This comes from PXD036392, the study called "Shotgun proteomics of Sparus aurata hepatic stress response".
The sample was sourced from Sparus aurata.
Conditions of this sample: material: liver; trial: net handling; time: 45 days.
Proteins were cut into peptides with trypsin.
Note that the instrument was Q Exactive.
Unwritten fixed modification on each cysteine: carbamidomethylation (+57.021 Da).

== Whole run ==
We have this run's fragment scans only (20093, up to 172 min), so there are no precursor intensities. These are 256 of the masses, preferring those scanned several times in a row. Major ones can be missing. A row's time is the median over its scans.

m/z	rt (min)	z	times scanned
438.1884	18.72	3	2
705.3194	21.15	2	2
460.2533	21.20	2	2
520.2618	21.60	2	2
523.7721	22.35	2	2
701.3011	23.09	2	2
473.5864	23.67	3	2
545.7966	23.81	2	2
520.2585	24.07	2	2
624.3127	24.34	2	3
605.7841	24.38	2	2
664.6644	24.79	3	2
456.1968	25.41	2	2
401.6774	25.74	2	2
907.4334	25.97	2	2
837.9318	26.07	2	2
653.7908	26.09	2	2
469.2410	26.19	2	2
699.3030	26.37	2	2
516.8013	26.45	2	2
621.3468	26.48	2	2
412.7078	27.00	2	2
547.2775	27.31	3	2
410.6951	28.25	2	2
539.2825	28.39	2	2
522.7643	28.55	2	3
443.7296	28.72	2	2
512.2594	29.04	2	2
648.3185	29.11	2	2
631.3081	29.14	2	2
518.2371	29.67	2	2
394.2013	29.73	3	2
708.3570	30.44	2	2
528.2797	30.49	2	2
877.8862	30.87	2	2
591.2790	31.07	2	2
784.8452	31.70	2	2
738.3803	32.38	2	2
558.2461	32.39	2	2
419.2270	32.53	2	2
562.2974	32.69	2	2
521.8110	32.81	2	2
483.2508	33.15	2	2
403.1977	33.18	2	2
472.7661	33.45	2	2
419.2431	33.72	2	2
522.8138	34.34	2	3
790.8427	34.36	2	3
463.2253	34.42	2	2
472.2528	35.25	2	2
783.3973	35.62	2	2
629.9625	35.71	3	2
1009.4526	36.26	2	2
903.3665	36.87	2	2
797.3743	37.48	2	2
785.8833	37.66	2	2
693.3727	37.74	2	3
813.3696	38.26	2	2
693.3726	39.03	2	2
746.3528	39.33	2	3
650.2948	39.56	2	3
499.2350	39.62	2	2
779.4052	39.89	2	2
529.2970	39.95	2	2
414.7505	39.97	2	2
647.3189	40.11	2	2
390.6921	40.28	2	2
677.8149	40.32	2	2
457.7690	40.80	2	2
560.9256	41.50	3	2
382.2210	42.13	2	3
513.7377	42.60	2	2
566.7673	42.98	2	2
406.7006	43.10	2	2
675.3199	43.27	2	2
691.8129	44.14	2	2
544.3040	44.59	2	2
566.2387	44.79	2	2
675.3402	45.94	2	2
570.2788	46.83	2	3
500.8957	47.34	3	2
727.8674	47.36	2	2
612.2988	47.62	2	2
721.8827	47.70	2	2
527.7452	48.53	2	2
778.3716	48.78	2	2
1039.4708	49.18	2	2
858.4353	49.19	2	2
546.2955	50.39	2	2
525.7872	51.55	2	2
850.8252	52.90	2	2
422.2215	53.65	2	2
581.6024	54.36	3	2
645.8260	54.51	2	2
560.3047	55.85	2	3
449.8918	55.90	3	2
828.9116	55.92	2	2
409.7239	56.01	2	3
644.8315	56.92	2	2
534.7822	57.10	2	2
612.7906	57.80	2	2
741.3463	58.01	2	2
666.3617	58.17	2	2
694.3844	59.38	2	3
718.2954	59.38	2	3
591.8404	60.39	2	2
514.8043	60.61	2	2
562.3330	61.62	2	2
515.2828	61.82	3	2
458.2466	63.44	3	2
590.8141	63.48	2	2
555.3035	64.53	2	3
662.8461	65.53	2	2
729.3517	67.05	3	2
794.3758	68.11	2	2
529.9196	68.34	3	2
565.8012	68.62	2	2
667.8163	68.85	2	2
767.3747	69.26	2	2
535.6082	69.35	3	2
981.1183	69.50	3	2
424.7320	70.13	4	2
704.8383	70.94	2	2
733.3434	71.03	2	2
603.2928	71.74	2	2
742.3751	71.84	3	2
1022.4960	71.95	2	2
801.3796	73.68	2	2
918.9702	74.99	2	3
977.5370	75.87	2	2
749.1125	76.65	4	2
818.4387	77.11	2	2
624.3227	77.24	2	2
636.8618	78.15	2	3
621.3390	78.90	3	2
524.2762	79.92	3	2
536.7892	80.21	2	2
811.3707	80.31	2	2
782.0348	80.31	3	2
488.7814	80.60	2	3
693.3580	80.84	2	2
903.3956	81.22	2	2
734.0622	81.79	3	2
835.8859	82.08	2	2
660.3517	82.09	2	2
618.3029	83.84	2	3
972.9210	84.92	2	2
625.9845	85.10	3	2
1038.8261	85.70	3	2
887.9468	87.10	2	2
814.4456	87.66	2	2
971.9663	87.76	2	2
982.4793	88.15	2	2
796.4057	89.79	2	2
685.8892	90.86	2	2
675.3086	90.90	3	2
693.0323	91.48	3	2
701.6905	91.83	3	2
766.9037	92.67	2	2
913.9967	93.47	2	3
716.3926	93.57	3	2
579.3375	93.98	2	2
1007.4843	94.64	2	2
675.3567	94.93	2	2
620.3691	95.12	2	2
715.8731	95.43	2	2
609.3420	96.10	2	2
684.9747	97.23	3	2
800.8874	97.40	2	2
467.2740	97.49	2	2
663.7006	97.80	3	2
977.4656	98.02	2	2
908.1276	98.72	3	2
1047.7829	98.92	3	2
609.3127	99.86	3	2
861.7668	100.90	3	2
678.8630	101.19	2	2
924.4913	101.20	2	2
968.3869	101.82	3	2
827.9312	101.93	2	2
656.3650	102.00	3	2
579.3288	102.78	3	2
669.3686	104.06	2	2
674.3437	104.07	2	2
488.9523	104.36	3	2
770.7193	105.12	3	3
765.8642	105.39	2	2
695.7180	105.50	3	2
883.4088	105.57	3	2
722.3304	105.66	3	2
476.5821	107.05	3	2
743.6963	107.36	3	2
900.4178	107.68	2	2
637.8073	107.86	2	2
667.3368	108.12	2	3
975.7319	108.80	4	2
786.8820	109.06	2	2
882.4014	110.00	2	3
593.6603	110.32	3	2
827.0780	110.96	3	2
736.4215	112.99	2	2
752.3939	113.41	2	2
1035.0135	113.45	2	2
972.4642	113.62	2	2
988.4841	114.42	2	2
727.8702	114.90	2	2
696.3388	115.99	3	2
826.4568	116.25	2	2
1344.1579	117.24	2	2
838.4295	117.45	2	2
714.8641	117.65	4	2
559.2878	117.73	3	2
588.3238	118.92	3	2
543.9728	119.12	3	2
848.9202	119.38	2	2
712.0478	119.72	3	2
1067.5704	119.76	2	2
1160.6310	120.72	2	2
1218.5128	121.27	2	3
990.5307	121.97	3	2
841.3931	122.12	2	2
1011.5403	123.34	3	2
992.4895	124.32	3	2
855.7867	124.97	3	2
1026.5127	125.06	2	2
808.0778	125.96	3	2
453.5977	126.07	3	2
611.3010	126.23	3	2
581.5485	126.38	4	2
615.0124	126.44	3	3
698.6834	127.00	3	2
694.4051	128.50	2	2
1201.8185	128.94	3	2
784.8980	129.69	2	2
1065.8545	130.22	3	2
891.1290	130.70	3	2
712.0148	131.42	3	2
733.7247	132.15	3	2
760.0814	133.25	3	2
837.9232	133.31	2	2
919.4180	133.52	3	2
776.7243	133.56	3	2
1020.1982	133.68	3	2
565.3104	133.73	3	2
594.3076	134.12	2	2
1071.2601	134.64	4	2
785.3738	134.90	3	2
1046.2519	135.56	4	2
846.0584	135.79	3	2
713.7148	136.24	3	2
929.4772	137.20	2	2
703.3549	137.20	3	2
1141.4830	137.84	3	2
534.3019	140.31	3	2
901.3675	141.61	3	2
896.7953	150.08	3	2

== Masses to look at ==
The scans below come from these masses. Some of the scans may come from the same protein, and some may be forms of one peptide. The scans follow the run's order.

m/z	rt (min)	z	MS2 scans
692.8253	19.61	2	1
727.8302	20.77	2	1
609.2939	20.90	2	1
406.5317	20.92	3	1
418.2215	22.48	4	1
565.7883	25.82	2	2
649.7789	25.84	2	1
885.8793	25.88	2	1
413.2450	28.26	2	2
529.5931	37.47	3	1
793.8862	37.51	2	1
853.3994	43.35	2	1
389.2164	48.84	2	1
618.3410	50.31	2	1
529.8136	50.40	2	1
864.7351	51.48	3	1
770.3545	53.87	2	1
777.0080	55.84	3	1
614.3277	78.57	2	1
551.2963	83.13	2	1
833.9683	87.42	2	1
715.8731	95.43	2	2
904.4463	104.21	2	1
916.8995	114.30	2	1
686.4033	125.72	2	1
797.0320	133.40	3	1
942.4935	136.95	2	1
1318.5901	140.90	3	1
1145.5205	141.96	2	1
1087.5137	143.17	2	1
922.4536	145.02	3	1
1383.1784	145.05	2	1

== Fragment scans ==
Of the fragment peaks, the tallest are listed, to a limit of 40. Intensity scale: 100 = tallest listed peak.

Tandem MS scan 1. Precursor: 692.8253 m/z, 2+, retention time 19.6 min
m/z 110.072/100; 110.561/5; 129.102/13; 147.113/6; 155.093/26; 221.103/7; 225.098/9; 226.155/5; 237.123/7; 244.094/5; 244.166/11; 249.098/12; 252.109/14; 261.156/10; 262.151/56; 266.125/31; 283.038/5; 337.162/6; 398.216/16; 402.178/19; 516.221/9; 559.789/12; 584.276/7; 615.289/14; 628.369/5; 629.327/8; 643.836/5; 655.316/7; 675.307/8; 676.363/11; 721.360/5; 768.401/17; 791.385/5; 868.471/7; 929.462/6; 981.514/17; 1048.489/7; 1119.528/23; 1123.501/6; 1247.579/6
Candidate peptides:
1. HQAEQDTVVDSR | 0.99
From: Thyroxine-binding globulin (LOC115581111, A0A671VW10)
Annotated peaks: Imm-H at 110.072 | internal-QD at 244.094 | b2-NH3 at 249.098 | y2 at 262.151 | b2 at 266.125 | b3 at 337.162 | y11-H2O^2 at 615.289 | y6 at 676.363 | y7 at 791.385 | y9 at 1048.489 | y10 at 1119.528 | b10 at 1123.501 | y11 at 1247.579
Likely co-fragmented peptide: TYHNVIAGEHNK, 2+, precursor 691.84. Ions: y1 at 147.113 | y2 at 261.156 | y3 at 398.216 | b3 at 402.178 | b4 at 516.221 | y5 at 584.276 | y6 at 655.316 | y7 at 768.401 | y9 at 981.514

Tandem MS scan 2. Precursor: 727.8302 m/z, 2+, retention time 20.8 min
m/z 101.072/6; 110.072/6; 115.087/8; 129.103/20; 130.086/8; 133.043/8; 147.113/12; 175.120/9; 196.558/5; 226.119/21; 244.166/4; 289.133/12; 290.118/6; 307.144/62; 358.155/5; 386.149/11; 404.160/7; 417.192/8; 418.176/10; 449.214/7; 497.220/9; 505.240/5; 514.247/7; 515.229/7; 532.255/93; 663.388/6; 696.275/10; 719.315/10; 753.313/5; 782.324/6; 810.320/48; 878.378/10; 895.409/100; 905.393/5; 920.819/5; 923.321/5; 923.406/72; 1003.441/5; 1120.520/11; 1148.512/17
Candidate peptides:
1. RYESCNIPQCK | 0.99
From: Macrophage stimulating 1 (MST1, A0A671W9Y9)
Annotated peaks: Imm-Q at 101.072 | y1-H2O at 129.103 | y1-NH3 at 130.086 | Imm-C(cam) at 133.043 | y1 at 147.113 | internal-PQ at 226.119 | y2-H2O at 289.133 | y2-NH3 at 290.118 | y2 at 307.144 | internal-PQC at 386.149 | y3-H2O at 417.192 | y3-NH3 at 418.176 | b3 at 449.214 | y4-H2O at 514.247 | y4-NH3 at 515.229 | y4 at 532.255 | b5 at 696.275 | prec-NH3^2 at 719.315 | a6 at 782.324 | b6 at 810.320 | a7 at 895.409 | b7-H2O at 905.393 | b7 at 923.406 | a9 at 1120.520 | b9 at 1148.512

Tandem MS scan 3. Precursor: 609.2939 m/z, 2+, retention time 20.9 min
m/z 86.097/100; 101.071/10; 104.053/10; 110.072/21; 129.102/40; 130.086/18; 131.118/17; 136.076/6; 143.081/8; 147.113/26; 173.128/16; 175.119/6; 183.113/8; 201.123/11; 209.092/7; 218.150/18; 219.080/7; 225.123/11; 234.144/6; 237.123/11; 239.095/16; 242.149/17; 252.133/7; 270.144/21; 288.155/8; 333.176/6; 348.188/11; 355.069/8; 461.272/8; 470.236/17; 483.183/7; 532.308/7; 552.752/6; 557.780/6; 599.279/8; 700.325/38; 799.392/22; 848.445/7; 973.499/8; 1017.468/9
Candidate peptides:
1. LSSMVTEHDAK | 0.99
From: Tyrosine--tRNA ligase (YARS1, A0A671U9T9)
Annotated peaks: Imm-L/I at 86.097 | Imm-M at 104.053 | Imm-H at 110.072 | y1-H2O at 129.102 | y1-NH3 at 130.086 | y1 at 147.113 | a2 at 173.128 | b2-H2O at 183.113 | b2 at 201.123 | y2 at 218.150 | internal-SM at 219.080 | b3-H2O at 270.144 | b3 at 288.155 | y3 at 333.176 | y4 at 470.236 | internal-TEHD at 483.183 | y10^2 at 552.752 | y5 at 599.279 | y6 at 700.325 | y7 at 799.392 | y9 at 1017.468

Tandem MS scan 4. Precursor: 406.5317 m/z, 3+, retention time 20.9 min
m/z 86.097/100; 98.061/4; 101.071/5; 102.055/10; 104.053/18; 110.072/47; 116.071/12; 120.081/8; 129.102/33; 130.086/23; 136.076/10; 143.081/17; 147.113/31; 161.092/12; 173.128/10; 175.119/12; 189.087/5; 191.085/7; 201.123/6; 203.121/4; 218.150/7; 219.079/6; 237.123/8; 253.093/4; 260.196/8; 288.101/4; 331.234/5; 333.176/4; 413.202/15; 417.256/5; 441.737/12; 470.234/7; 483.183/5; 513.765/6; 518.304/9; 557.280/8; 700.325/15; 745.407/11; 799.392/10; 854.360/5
The same neutral mass as scan 3, in a different charge state and at about the same time. Recurring here: scan 3's b2, y1, y2, y3, y4, y6 and y7.
Candidate peptides:
1. LSSMVTEHDAK | 0.99
From: Tyrosine--tRNA ligase (YARS1, A0A671U9T9)
Annotated peaks: Imm-L/I at 86.097 | Imm-E at 102.055 | Imm-M at 104.053 | Imm-H at 110.072 | y1-H2O at 129.102 | y1-NH3 at 130.086 | y1 at 147.113 | a2 at 173.128 | internal-SM-CO at 191.085 | b2 at 201.123 | y2 at 218.150 | internal-SM at 219.079 | internal-HD at 253.093 | y3 at 333.176 | y4 at 470.234 | internal-TEHD at 483.183 | y6 at 700.325 | y7 at 799.392

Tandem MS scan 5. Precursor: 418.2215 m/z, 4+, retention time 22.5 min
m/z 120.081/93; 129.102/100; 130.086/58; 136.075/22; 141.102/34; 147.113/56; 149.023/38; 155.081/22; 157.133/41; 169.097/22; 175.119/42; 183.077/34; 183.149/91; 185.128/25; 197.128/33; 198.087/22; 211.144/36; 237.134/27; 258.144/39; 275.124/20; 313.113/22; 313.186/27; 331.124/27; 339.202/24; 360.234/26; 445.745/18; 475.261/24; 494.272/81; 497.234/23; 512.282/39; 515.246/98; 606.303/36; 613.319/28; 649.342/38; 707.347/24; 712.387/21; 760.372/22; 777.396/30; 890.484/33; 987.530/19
Candidate peptides:
1. LAQSDPAPLQHHVEK | 0.99
From: Transketolase (TKT, A0A671VZ43)
Annotated peaks: y1-H2O at 129.102 | y1-NH3 at 130.086 | internal-PA-CO at 141.102 | y1 at 147.113 | a2 at 157.133 | internal-PA at 169.097 | internal-PL-CO at 183.149 | b2 at 185.128 | internal-PL at 211.144 | internal-HV at 237.134 | y2-H2O at 258.144 | internal-HH at 275.124 | internal-QSD-H2O at 313.113 | b3 at 313.186 | internal-QSD at 331.124 | internal-PLQ at 339.202 | y7^2 at 445.745 | y8^2 at 494.272 | b5-H2O at 497.234 | y4 at 512.282 | b5 at 515.246 | internal-PLQHH at 613.319 | y5 at 649.342 | internal-PLQHHV at 712.387 | y6-NH3 at 760.372 | y6 at 777.396 | y7 at 890.484 | y8 at 987.530

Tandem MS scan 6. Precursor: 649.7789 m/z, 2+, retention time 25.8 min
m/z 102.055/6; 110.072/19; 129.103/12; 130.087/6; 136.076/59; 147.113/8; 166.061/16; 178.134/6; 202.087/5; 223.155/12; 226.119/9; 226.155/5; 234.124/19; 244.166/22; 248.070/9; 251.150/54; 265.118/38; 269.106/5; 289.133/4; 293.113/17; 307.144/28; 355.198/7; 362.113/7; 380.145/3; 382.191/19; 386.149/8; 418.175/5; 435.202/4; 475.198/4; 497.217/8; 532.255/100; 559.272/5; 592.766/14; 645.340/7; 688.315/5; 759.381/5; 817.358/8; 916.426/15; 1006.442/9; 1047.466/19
Compared with scan 2, the neutral mass is about 156.10 Da lighter. Recurring here: scan 2's y1, y2 and y4. Moved by the same mass: scan 2's b3 to 293.113 (b2 here).
Candidate peptides:
1. YESCNIPQCK | 0.99
From: Macrophage stimulating 1 (MST1, A0A671W9Y9)
Annotated peaks: Imm-E at 102.055 | y1-H2O at 129.103 | y1-NH3 at 130.087 | Imm-Y at 136.076 | y1 at 147.113 | internal-PQ at 226.119 | internal-SC at 248.070 | a2 at 265.118 | y2-H2O at 289.133 | b2 at 293.113 | y2 at 307.144 | internal-SCN at 362.113 | b3 at 380.145 | internal-PQC at 386.149 | y3-NH3 at 418.175 | y3 at 435.202 | internal-SCNI at 475.198 | y4 at 532.255 | y5 at 645.340 | y6 at 759.381 | y8 at 1006.442

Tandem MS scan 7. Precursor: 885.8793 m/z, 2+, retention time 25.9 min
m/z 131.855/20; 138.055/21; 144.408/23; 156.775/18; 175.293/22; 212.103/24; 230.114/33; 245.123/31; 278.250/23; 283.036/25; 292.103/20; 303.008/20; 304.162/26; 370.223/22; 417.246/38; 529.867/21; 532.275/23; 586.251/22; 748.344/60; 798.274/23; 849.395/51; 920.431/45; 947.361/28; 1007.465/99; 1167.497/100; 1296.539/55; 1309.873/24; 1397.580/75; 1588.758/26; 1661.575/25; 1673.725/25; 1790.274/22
Candidate peptides:
1. SGTQTECSATSEDIER | 0.99
From: Si:ch211-244b2.4 (si:ch211-244b2.4, A0A671VPP2)
Annotated peaks: internal-TQ-H2O at 212.103 | internal-TQ at 230.114 | y2 at 304.162 | y3 at 417.246 | y4 at 532.275 | b6-H2O at 586.251 | y6 at 748.344 | y7 at 849.395 | y8 at 920.431 | y9 at 1007.465 | y10 at 1167.497 | y11 at 1296.539 | y12 at 1397.580

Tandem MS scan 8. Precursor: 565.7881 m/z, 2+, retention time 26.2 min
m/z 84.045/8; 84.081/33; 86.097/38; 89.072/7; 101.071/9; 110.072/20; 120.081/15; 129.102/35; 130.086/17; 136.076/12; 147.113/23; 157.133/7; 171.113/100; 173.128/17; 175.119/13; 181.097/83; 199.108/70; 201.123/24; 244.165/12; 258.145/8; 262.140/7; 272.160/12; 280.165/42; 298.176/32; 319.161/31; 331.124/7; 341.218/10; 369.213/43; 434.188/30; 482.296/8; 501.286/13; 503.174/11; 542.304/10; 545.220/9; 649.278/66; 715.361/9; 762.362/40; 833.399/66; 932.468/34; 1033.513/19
Candidate peptides:
1. PTVAISQDGDK | 0.99
From: Cellular retinoic acid-binding protein 1 (FABP7, A0A671TSV1)
Annotated peaks: Imm-Q-NH3 at 84.045 | Imm-K-NH3 at 84.081 | Imm-L/I at 86.097 | Imm-Q at 101.071 | y1-H2O at 129.102 | y1-NH3 at 130.086 | y1 at 147.113 | a2 at 171.113 | internal-TV-CO at 173.128 | b2-H2O at 181.097 | b2 at 199.108 | internal-TV at 201.123 | y2 at 262.140 | internal-TVA at 272.160 | b3-H2O at 280.165 | b3 at 298.176 | y3 at 319.161 | internal-SQD at 331.124 | a4 at 341.218 | b4 at 369.213 | y4 at 434.188 | b5 at 482.296 | y5-NH3 at 545.220 | y6 at 649.278 | y7 at 762.362 | y8 at 833.399 | y9 at 932.468 | y10 at 1033.513

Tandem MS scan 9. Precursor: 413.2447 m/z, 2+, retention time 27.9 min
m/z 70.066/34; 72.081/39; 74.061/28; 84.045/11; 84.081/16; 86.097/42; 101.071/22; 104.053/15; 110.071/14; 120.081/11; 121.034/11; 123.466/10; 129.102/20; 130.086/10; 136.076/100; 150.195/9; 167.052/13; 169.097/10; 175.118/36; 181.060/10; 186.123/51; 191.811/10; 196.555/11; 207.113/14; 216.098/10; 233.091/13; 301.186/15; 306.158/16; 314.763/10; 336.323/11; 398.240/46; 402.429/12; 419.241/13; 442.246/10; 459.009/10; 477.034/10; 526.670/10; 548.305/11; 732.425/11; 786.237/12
Candidate peptides: no peptide assigned

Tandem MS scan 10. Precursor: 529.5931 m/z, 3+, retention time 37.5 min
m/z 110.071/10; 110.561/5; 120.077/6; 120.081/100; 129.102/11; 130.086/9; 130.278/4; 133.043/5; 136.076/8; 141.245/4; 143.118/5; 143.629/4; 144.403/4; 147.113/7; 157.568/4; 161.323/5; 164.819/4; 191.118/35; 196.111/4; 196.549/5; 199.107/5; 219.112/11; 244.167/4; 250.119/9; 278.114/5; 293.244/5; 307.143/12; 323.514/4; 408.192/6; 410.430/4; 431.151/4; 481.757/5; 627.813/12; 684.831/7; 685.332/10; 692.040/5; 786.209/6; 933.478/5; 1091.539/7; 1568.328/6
Candidate peptides:
1. AFNYETRPTVTCK | 0.99
From: Macrophage stimulating 1 (MST1, A0A671W9Y9)
Annotated peaks: Imm-F at 120.081 | y1-H2O at 129.102 | y1-NH3 at 130.086 | Imm-C(cam) at 133.043 | Imm-Y at 136.076 | y1 at 147.113 | a2 at 191.118 | internal-PT at 199.107 | b2 at 219.112 | internal-NY-CO at 250.119 | internal-NY at 278.114 | y2 at 307.143 | y3 at 408.192 | y8^2 at 481.757 | y10^2 at 627.813 | y11^2 at 684.831 | y11^2 M+1 at 685.332

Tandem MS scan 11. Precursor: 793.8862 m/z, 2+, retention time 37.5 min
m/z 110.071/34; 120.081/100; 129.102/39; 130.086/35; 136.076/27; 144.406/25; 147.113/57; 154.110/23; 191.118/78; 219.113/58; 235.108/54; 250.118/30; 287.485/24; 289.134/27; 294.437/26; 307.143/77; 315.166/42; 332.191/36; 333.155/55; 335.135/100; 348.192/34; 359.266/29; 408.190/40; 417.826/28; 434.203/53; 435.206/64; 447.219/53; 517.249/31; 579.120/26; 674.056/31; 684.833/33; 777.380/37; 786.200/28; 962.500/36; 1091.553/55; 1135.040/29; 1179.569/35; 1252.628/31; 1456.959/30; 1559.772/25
The same neutral mass as scan 10, at another charge and at about the same time. The peaks in common include that scan's b2, y1, y2, y3 and y11^2.
Candidate peptides:
1. AFNYETRPTVTCK | 0.99
From: Macrophage stimulating 1 (MST1, A0A671W9Y9)
Annotated peaks: Imm-F at 120.081 | y1-H2O at 129.102 | y1-NH3 at 130.086 | Imm-Y at 136.076 | y1 at 147.113 | a2 at 191.118 | b2 at 219.113 | y2-H2O at 289.134 | y2 at 307.143 | b3 at 333.155 | y3 at 408.190 | y11^2 at 684.833 | y8 at 962.500 | y9 at 1091.553 | b10 at 1179.569

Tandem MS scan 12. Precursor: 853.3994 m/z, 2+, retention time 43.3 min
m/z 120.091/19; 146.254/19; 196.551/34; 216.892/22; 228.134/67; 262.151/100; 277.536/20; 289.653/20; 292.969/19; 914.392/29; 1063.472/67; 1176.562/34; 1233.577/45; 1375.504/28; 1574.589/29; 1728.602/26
Candidate peptides:
1. INMNGINNSNGTVDSR | 0.90
From: Ubiquitin-conjugating enzyme E2 variant 2 (UBE2V2, A0A671UKY6)
Annotated peaks: b2 at 228.134 | y2 at 262.151 | y10 at 1063.472 | y11 at 1176.562 | y12 at 1233.577

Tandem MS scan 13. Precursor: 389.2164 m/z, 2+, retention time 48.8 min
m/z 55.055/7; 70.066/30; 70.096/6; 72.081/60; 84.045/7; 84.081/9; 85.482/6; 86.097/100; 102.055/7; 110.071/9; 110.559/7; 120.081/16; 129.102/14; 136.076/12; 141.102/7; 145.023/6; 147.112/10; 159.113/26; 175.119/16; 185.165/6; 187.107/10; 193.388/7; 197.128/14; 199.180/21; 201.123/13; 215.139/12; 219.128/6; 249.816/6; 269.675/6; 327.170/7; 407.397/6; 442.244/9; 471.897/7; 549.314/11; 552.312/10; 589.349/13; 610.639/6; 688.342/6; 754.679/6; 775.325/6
Candidate peptides: unknown

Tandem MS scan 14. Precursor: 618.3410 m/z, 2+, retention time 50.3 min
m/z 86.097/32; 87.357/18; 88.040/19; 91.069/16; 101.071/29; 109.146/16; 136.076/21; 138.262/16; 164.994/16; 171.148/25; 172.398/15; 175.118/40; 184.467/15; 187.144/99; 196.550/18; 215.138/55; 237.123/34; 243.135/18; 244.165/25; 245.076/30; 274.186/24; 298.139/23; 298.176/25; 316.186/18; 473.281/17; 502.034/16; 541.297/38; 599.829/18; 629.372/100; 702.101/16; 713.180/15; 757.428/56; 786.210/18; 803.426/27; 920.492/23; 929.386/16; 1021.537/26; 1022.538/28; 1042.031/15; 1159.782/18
Candidate peptides:
1. TLTYQGVQAVR | 0.99
From: Cellular retinoic acid-binding protein 1 (FABP7, A0A671TSV1)
Annotated peaks: Imm-L/I at 86.097 | Imm-Q at 101.071 | Imm-Y at 136.076 | y1 at 175.118 | a2 at 187.144 | b2 at 215.138 | y2 at 274.186 | b3-H2O at 298.176 | b3 at 316.186 | y4 at 473.281 | y6 at 629.372 | y7 at 757.428 | y8 at 920.492 | y9 at 1021.537 | y9 M+1 at 1022.538

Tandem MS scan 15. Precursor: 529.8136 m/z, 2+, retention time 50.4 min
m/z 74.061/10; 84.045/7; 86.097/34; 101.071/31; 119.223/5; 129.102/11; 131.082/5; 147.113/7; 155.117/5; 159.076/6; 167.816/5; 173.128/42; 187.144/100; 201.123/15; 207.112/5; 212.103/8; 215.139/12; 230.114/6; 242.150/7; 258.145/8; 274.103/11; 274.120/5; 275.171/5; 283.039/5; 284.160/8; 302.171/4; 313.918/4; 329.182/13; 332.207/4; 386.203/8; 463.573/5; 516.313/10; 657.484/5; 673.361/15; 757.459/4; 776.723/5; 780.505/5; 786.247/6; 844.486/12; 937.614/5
Candidate peptides:
1. TLSIQLQQK | 0.99
From: Fibrinogen gamma chain (FGG, A0A671YIN0)
Annotated peaks: a1 at 74.061 | Imm-Q-NH3 at 84.045 | Imm-L/I at 86.097 | Imm-Q at 101.071 | y1-H2O at 129.102 | y1 at 147.113 | internal-LS-CO at 173.128 | a2 at 187.144 | internal-LS at 201.123 | b2 at 215.139 | internal-IQ at 242.150 | y2-NH3 at 258.145 | y2 at 275.171 | b3-H2O at 284.160 | b3 at 302.171 | internal-SIQ at 329.182 | y3-NH3 at 386.203 | y4 at 516.313 | y6 at 757.459 | y7 at 844.486

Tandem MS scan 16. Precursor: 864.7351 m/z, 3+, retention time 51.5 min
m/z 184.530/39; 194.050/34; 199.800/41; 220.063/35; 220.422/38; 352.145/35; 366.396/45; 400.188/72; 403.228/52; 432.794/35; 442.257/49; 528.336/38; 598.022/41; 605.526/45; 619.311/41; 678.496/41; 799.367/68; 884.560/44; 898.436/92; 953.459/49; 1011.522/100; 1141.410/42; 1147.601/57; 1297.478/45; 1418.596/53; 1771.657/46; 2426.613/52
Candidate peptides:
1. TSRPENNVIYNCNEDFHVGQAK | 0.60
From: Transketolase (TKT, A0A671VZ43), if the peptide is right
Annotated peaks: b7^2 at 400.188 | y4 at 403.228 | b7 at 799.367 | b8 at 898.436 | b9 at 1011.522 | y12 at 1418.596

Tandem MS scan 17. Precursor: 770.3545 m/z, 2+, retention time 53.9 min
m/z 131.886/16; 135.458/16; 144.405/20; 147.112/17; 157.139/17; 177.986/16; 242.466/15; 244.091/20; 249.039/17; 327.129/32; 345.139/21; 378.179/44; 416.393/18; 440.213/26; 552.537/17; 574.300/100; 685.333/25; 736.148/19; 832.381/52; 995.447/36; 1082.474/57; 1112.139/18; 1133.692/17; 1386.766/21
Candidate peptides:
1. GDATLSYEEPVCAK | 0.99
From: EWS RNA-binding protein 1b (ewsr1b, A0A671V4D0)
Annotated peaks: y1 at 147.112 | b3 at 244.091 | b4-H2O at 327.129 | b4 at 345.139 | y3 at 378.179 | b5-H2O at 440.213 | y5 at 574.300 | y6-H2O at 685.333 | y7 at 832.381 | y8 at 995.447 | y9 at 1082.474

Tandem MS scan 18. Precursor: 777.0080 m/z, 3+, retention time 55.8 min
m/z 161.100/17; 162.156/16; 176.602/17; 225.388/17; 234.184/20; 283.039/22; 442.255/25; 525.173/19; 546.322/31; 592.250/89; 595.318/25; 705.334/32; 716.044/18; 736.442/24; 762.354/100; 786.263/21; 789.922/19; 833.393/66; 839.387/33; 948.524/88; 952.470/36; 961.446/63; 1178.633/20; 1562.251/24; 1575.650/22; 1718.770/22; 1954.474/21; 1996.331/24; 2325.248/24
Candidate peptides:
1. VRENEMCTNSFQAGIGACER | 0.90
From: Macrophage stimulating 1 (MST1, A0A671W9Y9)
Annotated peaks: y5 at 592.250 | y6 at 705.334 | y7 at 762.354 | y8 at 833.393 | y9 at 961.446

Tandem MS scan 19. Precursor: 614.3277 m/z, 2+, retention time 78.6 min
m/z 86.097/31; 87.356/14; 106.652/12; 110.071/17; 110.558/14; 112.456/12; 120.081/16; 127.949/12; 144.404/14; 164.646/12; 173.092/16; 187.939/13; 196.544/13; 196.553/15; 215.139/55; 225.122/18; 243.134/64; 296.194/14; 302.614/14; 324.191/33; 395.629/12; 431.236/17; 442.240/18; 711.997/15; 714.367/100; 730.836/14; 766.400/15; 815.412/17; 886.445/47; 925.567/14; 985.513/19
Candidate peptides:
1. ELVATPWNAAR | 0.99
From: Macrophage stimulating 1 (MST1, A0A671W9Y9)
Annotated peaks: Imm-L/I at 86.097 | internal-AT at 173.092 | a2 at 215.139 | b2-H2O at 225.122 | b2 at 243.134 | b3-H2O at 324.191 | y4 at 431.236 | y6 at 714.367 | y7 at 815.412 | y8 at 886.445 | y9 at 985.513

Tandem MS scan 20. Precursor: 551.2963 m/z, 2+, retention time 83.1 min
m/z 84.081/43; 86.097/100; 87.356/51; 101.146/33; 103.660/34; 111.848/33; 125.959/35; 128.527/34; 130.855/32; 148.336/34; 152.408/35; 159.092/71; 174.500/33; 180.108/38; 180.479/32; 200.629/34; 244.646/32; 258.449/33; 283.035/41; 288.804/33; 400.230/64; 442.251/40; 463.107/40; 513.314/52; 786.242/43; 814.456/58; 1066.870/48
Candidate peptides:
1. WTGMIIGPAR | 0.90
From: Ubiquitin-conjugating enzyme E2 variant 2 (UBE2V2, A0A671UKY6)
Annotated peaks: Imm-L/I at 86.097 | Imm-W at 159.092 | y4 at 400.230 | y5 at 513.314 | y8 at 814.456

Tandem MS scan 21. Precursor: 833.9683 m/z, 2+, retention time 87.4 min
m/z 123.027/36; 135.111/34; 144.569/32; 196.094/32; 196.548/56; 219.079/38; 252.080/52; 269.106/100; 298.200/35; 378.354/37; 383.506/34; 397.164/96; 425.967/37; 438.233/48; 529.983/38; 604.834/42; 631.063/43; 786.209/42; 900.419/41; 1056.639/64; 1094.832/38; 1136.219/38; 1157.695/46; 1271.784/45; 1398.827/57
Candidate peptides:
1. MHQLTATATIPTILR | 0.90
From: Fibrinogen gamma chain (FGG, A0A671YIN0)
Annotated peaks: b2 at 269.106 | b3 at 397.164 | y10 at 1056.639 | y11 at 1157.695 | y13 at 1398.827

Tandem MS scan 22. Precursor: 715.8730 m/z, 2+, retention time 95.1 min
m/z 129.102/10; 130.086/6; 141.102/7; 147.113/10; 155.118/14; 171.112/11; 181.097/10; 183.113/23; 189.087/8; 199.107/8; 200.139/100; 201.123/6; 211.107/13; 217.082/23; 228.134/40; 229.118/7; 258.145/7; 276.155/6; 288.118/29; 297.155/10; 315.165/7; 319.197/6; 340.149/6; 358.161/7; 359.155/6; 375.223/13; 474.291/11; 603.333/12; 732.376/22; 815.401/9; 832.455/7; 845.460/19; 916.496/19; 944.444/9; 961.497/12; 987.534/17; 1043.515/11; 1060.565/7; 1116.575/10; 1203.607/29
Candidate peptides:
1. NLSEAAIEEVVEK | 0.99
From: Sulfotransferase (LOC115575714, A0A671Z0J8)
Annotated peaks: y1-H2O at 129.102 | y1-NH3 at 130.086 | y1 at 147.113 | internal-LS-H2O at 183.113 | internal-SE-CO at 189.087 | a2 at 200.139 | internal-LS at 201.123 | b2-NH3 at 211.107 | internal-SE at 217.082 | b2 at 228.134 | internal-EV at 229.118 | y2-H2O at 258.145 | y2 at 276.155 | internal-SEA at 288.118 | b3-H2O at 297.155 | b3 at 315.165 | internal-EEV-H2O at 340.149 | internal-EEV at 358.161 | internal-SEAA at 359.155 | y3 at 375.223 | y4 at 474.291 | y5 at 603.333 | y6 at 732.376 | y7 at 845.460 | y8 at 916.496 | y9 at 987.534 | y10 at 1116.575 | y11 at 1203.607

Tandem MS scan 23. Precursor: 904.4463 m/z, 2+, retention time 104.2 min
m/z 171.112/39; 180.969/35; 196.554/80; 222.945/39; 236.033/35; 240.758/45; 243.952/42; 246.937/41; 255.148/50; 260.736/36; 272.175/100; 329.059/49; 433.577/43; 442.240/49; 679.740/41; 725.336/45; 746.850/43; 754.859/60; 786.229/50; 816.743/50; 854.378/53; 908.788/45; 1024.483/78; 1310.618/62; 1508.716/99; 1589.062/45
Candidate peptides:
1. WIPTATNGLELNYCR | 0.90
From: Macrophage stimulating 1 (MST1, A0A671W9Y9)
Annotated peaks: a2 at 272.175 | y5 at 725.336 | y13^2 at 754.859 | y6 at 854.378 | y8 at 1024.483 | y11 at 1310.618 | y13 at 1508.716

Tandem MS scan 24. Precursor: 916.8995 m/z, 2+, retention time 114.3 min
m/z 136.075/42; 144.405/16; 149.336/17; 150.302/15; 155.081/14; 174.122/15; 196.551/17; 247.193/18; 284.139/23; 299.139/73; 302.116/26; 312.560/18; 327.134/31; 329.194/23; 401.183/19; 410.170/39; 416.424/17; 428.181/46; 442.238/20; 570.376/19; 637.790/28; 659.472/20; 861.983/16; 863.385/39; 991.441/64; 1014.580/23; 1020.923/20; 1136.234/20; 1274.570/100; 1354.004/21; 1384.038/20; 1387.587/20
Candidate peptides:
1. YYTMPWGAGVSMCPGR | 0.90
From: Cytochrome P450 family 8 subfamily B member 1, tandem duplicate 3 (CYP8B1, A0A671Y8T3)
Annotated peaks: Imm-Y at 136.075 | internal-PG at 155.081 | internal-PW at 284.139 | a2 at 299.139 | b2 at 327.134 | y3 at 329.194 | b3-H2O at 410.170 | b3 at 428.181 | y12^2 at 637.790 | y8 at 863.385 | y10 at 991.441 | y12 at 1274.570

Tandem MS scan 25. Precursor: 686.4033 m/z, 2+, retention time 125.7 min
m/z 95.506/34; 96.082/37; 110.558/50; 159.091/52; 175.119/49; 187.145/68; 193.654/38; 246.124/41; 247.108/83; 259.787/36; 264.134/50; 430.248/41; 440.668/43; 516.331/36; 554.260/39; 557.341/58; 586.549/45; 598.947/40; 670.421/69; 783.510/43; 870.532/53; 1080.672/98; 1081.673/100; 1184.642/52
Candidate peptides:
1. QYPLSLILAPTR | 0.99
From: RNA helicase (LOC115587515, A0A671TVN7)
Annotated peaks: y1 at 175.119 | a2 at 264.134 | y5 at 557.341 | y6 at 670.421 | y7 at 783.510 | y8 at 870.532 | y10 at 1080.672 | y10 M+1 at 1081.673

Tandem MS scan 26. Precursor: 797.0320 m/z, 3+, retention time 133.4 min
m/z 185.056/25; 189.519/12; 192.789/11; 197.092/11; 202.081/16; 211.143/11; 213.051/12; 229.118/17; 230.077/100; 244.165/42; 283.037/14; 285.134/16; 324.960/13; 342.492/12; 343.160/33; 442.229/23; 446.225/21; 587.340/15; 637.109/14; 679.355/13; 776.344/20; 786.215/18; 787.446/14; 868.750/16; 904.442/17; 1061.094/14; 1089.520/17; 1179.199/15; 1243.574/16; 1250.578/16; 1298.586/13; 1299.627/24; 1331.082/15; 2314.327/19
Candidate peptides:
1. DNIVSYYHFSCVMADIETPK | 0.90
From: Sulfotransferase (LOC115575714, A0A671Z0J8)
Annotated peaks: a2 at 202.081 | b2-NH3 at 213.051 | y4-NH3^2 at 229.118 | b2 at 230.077 | y2 at 244.165 | internal-HF at 285.134 | b3 at 343.160 | b4 at 442.229 | y5 at 587.340 | y8 at 904.442 | y11 at 1250.578

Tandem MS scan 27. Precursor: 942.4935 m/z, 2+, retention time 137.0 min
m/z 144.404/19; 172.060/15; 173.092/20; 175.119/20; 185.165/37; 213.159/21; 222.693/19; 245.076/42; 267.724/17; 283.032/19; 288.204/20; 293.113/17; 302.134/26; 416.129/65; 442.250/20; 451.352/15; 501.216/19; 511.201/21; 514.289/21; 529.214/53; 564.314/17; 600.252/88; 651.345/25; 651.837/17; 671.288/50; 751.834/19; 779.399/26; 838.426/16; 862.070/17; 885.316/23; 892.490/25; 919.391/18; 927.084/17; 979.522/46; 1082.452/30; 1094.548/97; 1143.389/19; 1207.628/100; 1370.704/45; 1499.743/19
Candidate peptides:
1. LVTAEYIDSLQSFEIR | 0.99
From: Sulfotransferase (LOC115575714, A0A671Z0J8)
Annotated peaks: internal-TA at 173.092 | y1 at 175.119 | a2 at 185.165 | b2 at 213.159 | y2 at 288.204 | internal-EY at 293.113 | internal-TAE at 302.134 | b5 at 514.289 | y4 at 564.314 | y5 at 651.345 | y6 at 779.399 | y7 at 892.490 | y8 at 979.522 | y9 at 1094.548 | y10 at 1207.628 | y11 at 1370.704 | y12 at 1499.743

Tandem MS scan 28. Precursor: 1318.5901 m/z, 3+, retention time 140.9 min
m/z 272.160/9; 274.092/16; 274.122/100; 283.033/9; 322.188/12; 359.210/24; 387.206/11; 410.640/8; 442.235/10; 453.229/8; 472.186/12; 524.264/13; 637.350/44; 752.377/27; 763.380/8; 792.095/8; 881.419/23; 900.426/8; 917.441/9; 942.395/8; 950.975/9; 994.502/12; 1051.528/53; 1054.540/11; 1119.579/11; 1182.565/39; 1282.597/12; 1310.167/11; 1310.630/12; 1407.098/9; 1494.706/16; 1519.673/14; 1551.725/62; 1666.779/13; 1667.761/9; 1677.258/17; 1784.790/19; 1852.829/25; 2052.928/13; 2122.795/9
Candidate peptides:
1. MAAISESNINLCGSHCGVSIGEDGPSQMGLEDLAMFR | 0.99
From: Transketolase (TKT, A0A671VZ43)
Annotated peaks: internal-AIS at 272.160 | b3 at 274.122 | y2 at 322.188 | a4 at 359.210 | b4 at 387.206 | y3 at 453.229 | y4 at 524.264 | y5 at 637.350 | y6 at 752.377 | y7 at 881.419 | b9 at 917.441 | y8 at 994.502 | y9 at 1051.528 | y10 at 1182.565 | y11 at 1310.630 | y13 at 1494.706 | y14 at 1551.725 | y15 at 1666.779 | y17 at 1852.829 | y19 at 2052.928

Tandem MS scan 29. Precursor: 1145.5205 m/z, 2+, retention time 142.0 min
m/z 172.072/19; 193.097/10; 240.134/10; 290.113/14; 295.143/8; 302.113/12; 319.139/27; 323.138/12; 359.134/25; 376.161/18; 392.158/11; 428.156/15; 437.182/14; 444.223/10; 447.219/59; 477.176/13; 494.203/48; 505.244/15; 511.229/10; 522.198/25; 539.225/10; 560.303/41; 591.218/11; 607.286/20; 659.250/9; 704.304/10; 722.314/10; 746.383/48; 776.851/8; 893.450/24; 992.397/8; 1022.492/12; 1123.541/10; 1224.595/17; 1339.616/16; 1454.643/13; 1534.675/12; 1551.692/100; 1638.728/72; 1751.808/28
Candidate peptides:
1. NGFGYLSPDDTTEFWLGNEK | 0.99
From: Fibrinogen gamma chain (FGG, A0A671YIN0)
Annotated peaks: b2 at 172.072 | b3-NH3 at 302.113 | b3 at 319.139 | b4-NH3 at 359.134 | b4 at 376.161 | y4 at 447.219 | a5 at 511.229 | b5-NH3 at 522.198 | b5 at 539.225 | y5 at 560.303 | internal-PDDTTE at 659.250 | b7-NH3 at 722.314 | y6 at 746.383 | y7 at 893.450 | y8 at 1022.492 | y9 at 1123.541 | y10 at 1224.595 | y11 at 1339.616 | y12 at 1454.643 | y13-NH3 at 1534.675 | y13 at 1551.692 | y14 at 1638.728 | y15 at 1751.808

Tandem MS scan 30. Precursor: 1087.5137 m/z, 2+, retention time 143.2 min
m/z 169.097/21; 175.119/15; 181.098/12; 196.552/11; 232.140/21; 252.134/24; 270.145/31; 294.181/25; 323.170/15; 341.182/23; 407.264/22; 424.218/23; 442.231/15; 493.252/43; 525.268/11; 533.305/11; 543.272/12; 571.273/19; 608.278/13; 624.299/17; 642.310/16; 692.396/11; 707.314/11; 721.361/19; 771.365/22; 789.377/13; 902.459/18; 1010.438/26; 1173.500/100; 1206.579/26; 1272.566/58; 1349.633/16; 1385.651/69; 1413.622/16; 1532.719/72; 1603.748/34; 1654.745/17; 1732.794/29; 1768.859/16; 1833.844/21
Candidate peptides:
1. PATATEAFLVYCEIDNFGR | 0.99
From: Fibrinogen gamma chain (FGG, A0A671YIN0)
Annotated peaks: b2 at 169.097 | y1 at 175.119 | y2 at 232.140 | b3-H2O at 252.134 | b3 at 270.145 | b4-H2O at 323.170 | b4 at 341.182 | b5-H2O at 424.218 | b5 at 442.231 | y4 at 493.252 | b6 at 571.273 | y5 at 608.278 | b7-H2O at 624.299 | b7 at 642.310 | y6 at 721.361 | b8-H2O at 771.365 | b8 at 789.377 | b9 at 902.459 | y8 at 1010.438 | y9 at 1173.500 | y10 at 1272.566 | y11 at 1385.651 | y12 at 1532.719 | y13 at 1603.748 | y14 at 1732.794 | y15 at 1833.844

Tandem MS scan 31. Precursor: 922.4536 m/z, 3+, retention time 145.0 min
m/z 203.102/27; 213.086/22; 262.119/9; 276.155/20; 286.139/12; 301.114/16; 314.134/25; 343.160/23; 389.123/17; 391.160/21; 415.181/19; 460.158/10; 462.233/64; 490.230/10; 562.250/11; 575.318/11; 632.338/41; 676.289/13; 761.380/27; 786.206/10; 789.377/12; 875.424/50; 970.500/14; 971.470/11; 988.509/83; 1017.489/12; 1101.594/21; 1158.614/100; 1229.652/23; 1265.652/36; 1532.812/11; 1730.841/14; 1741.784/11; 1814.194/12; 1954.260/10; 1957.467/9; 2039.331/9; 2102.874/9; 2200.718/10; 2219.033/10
Candidate peptides:
1. TTETFGGIDILCNNAGILNEGLWEK | 0.99
From: 15-hydroxyprostaglandin dehydrogenase [NAD(+)] (zgc:56585, A0A671YDM0)
Annotated peaks: b2 at 203.102 | internal-FGG at 262.119 | y2 at 276.155 | internal-GID at 286.139 | internal-NEG at 301.114 | b3-H2O at 314.134 | internal-GGID at 343.160 | internal-CNN at 389.123 | b4-H2O at 415.181 | internal-CNNA at 460.158 | y3 at 462.233 | b5-H2O at 562.250 | y4 at 575.318 | y5 at 632.338 | b7-H2O at 676.289 | y6 at 761.380 | b8-H2O at 789.377 | y7 at 875.424 | y8-H2O at 970.500 | y8 at 988.509 | b10-H2O at 1017.489 | y9 at 1101.594 | y10 at 1158.614 | y11 at 1229.652 | y15 at 1730.841

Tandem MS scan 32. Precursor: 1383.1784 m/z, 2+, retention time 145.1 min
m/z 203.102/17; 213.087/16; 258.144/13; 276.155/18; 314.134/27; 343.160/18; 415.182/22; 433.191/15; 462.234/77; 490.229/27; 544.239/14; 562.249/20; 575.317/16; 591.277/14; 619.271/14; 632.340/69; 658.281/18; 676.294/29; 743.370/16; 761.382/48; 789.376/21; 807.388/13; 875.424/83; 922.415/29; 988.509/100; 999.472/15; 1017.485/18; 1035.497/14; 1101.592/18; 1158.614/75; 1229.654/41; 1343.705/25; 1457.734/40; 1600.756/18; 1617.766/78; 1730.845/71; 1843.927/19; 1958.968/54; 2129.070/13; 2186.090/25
The same neutral mass as scan 31, in a different charge state and at about the same time. Shared peaks include that scan's y5, y6, y7, y8, y9, y10, y11 and y15.
Candidate peptides:
1. TTETFGGIDILCNNAGILNEGLWEK | 0.99
From: 15-hydroxyprostaglandin dehydrogenase [NAD(+)] (zgc:56585, A0A671YDM0)
Annotated peaks: b2 at 203.102 | y2-H2O at 258.144 | y2 at 276.155 | b3-H2O at 314.134 | internal-GGID at 343.160 | b4-H2O at 415.182 | b4 at 433.191 | y3 at 462.234 | b5-H2O at 562.249 | y4 at 575.317 | b6-H2O at 619.271 | y5 at 632.340 | b7-H2O at 676.294 | y6-H2O at 743.370 | y6 at 761.382 | b8-H2O at 789.376 | b8 at 807.388 | y7 at 875.424 | b9 at 922.415 | y8 at 988.509 | b10-H2O at 1017.485 | b10 at 1035.497 | y9 at 1101.592 | y10 at 1158.614 | y11 at 1229.654 | y12 at 1343.705 | y13 at 1457.734 | y14 at 1617.766 | y15 at 1730.845 | y16 at 1843.927 | y17 at 1958.968 | y19 at 2129.070 | y20 at 2186.090

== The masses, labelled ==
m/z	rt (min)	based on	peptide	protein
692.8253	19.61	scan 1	HQAEQDTVVDSR	Thyroxine-binding globulin (A0A671VW10)
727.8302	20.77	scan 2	RYESCNIPQCK	MST1
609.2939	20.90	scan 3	LSSMVTEHDAK	YARS1
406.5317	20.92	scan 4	LSSMVTEHDAK	YARS1
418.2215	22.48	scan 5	LAQSDPAPLQHHVEK	TKT
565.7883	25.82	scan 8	PTVAISQDGDK	FABP7
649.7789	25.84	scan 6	YESCNIPQCK	MST1
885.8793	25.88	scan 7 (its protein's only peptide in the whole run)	SGTQTECSATSEDIER	si:ch211-244b2.4 (rests on one peptide)
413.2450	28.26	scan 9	no label	-
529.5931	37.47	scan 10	AFNYETRPTVTCK	MST1
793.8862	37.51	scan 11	AFNYETRPTVTCK	MST1
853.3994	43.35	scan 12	INMNGINNSNGTVDSR	UBE2V2
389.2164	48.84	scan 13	no label	-
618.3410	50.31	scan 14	TLTYQGVQAVR	FABP7
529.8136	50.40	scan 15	TLSIQLQQK	FGG
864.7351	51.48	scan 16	TSRPENNVIYNCNEDFHVGQAK (uncertain)	TKT, if the peptide is right
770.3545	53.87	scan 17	GDATLSYEEPVCAK	ewsr1b
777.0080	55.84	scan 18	VRENEMCTNSFQAGIGACER	MST1
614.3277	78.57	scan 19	ELVATPWNAAR	MST1
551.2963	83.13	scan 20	WTGMIIGPAR	UBE2V2
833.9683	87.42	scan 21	MHQLTATATIPTILR	FGG
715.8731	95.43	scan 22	NLSEAAIEEVVEK	Sulfotransferase (A0A671Z0J8)
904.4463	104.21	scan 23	WIPTATNGLELNYCR	MST1
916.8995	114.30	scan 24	YYTMPWGAGVSMCPGR	CYP8B1
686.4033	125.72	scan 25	QYPLSLILAPTR	RNA helicase (A0A671TVN7)
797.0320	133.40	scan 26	DNIVSYYHFSCVMADIETPK	Sulfotransferase (A0A671Z0J8)
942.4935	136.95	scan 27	LVTAEYIDSLQSFEIR	Sulfotransferase (A0A671Z0J8)
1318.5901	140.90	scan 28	MAAISESNINLCGSHCGVSIGEDGPSQMGLEDLAMFR	TKT
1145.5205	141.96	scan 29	NGFGYLSPDDTTEFWLGNEK	FGG
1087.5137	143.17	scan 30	PATATEAFLVYCEIDNFGR	FGG
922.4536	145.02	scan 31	TTETFGGIDILCNNAGILNEGLWEK	15-hydroxyprostaglandin dehydrogenase [NAD(+)] (A0A671YDM0)
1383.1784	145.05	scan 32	TTETFGGIDILCNNAGILNEGLWEK	15-hydroxyprostaglandin dehydrogenase [NAD(+)] (A0A671YDM0)

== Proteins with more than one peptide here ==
- Scans 2, 6, 10, 11, 18, 19 and 23: 6 peptides of Macrophage stimulating 1 (MST1, A0A671W9Y9). These scans cover residues 32-42, 66-78, 143-157, 176-186 and 638-657 of its 709 residues.
- Scans 5 and 28: 2 peptides of Transketolase (TKT, A0A671VZ43). These scans cover residues 187-201 and 403-439 of its 628 residues. Scan 16 may belong here too.
- Scans 8 and 14: 2 peptides of Cellular retinoic acid-binding protein 1 (FABP7, A0A671TSV1). These scans cover residues 39-49 and 117-127 of its 132 residues.
- Scans 12 and 20: 2 peptides of Ubiquitin-conjugating enzyme E2 variant 2 (UBE2V2, A0A671UKY6). These scans cover residues 45-54 and 90-105 of its 149 residues.
- Scans 15, 21, 29 and 30: 4 peptides of Fibrinogen gamma chain (FGG, A0A671YIN0). These scans cover residues 148-156, 193-211 and 235-269 of its 433 residues.
- Scans 22, 26 and 27: 3 peptides of Sulfotransferase (LOC115575714, A0A671Z0J8). These scans cover residues 20-35, 126-145 and 206-218 of its 283 residues.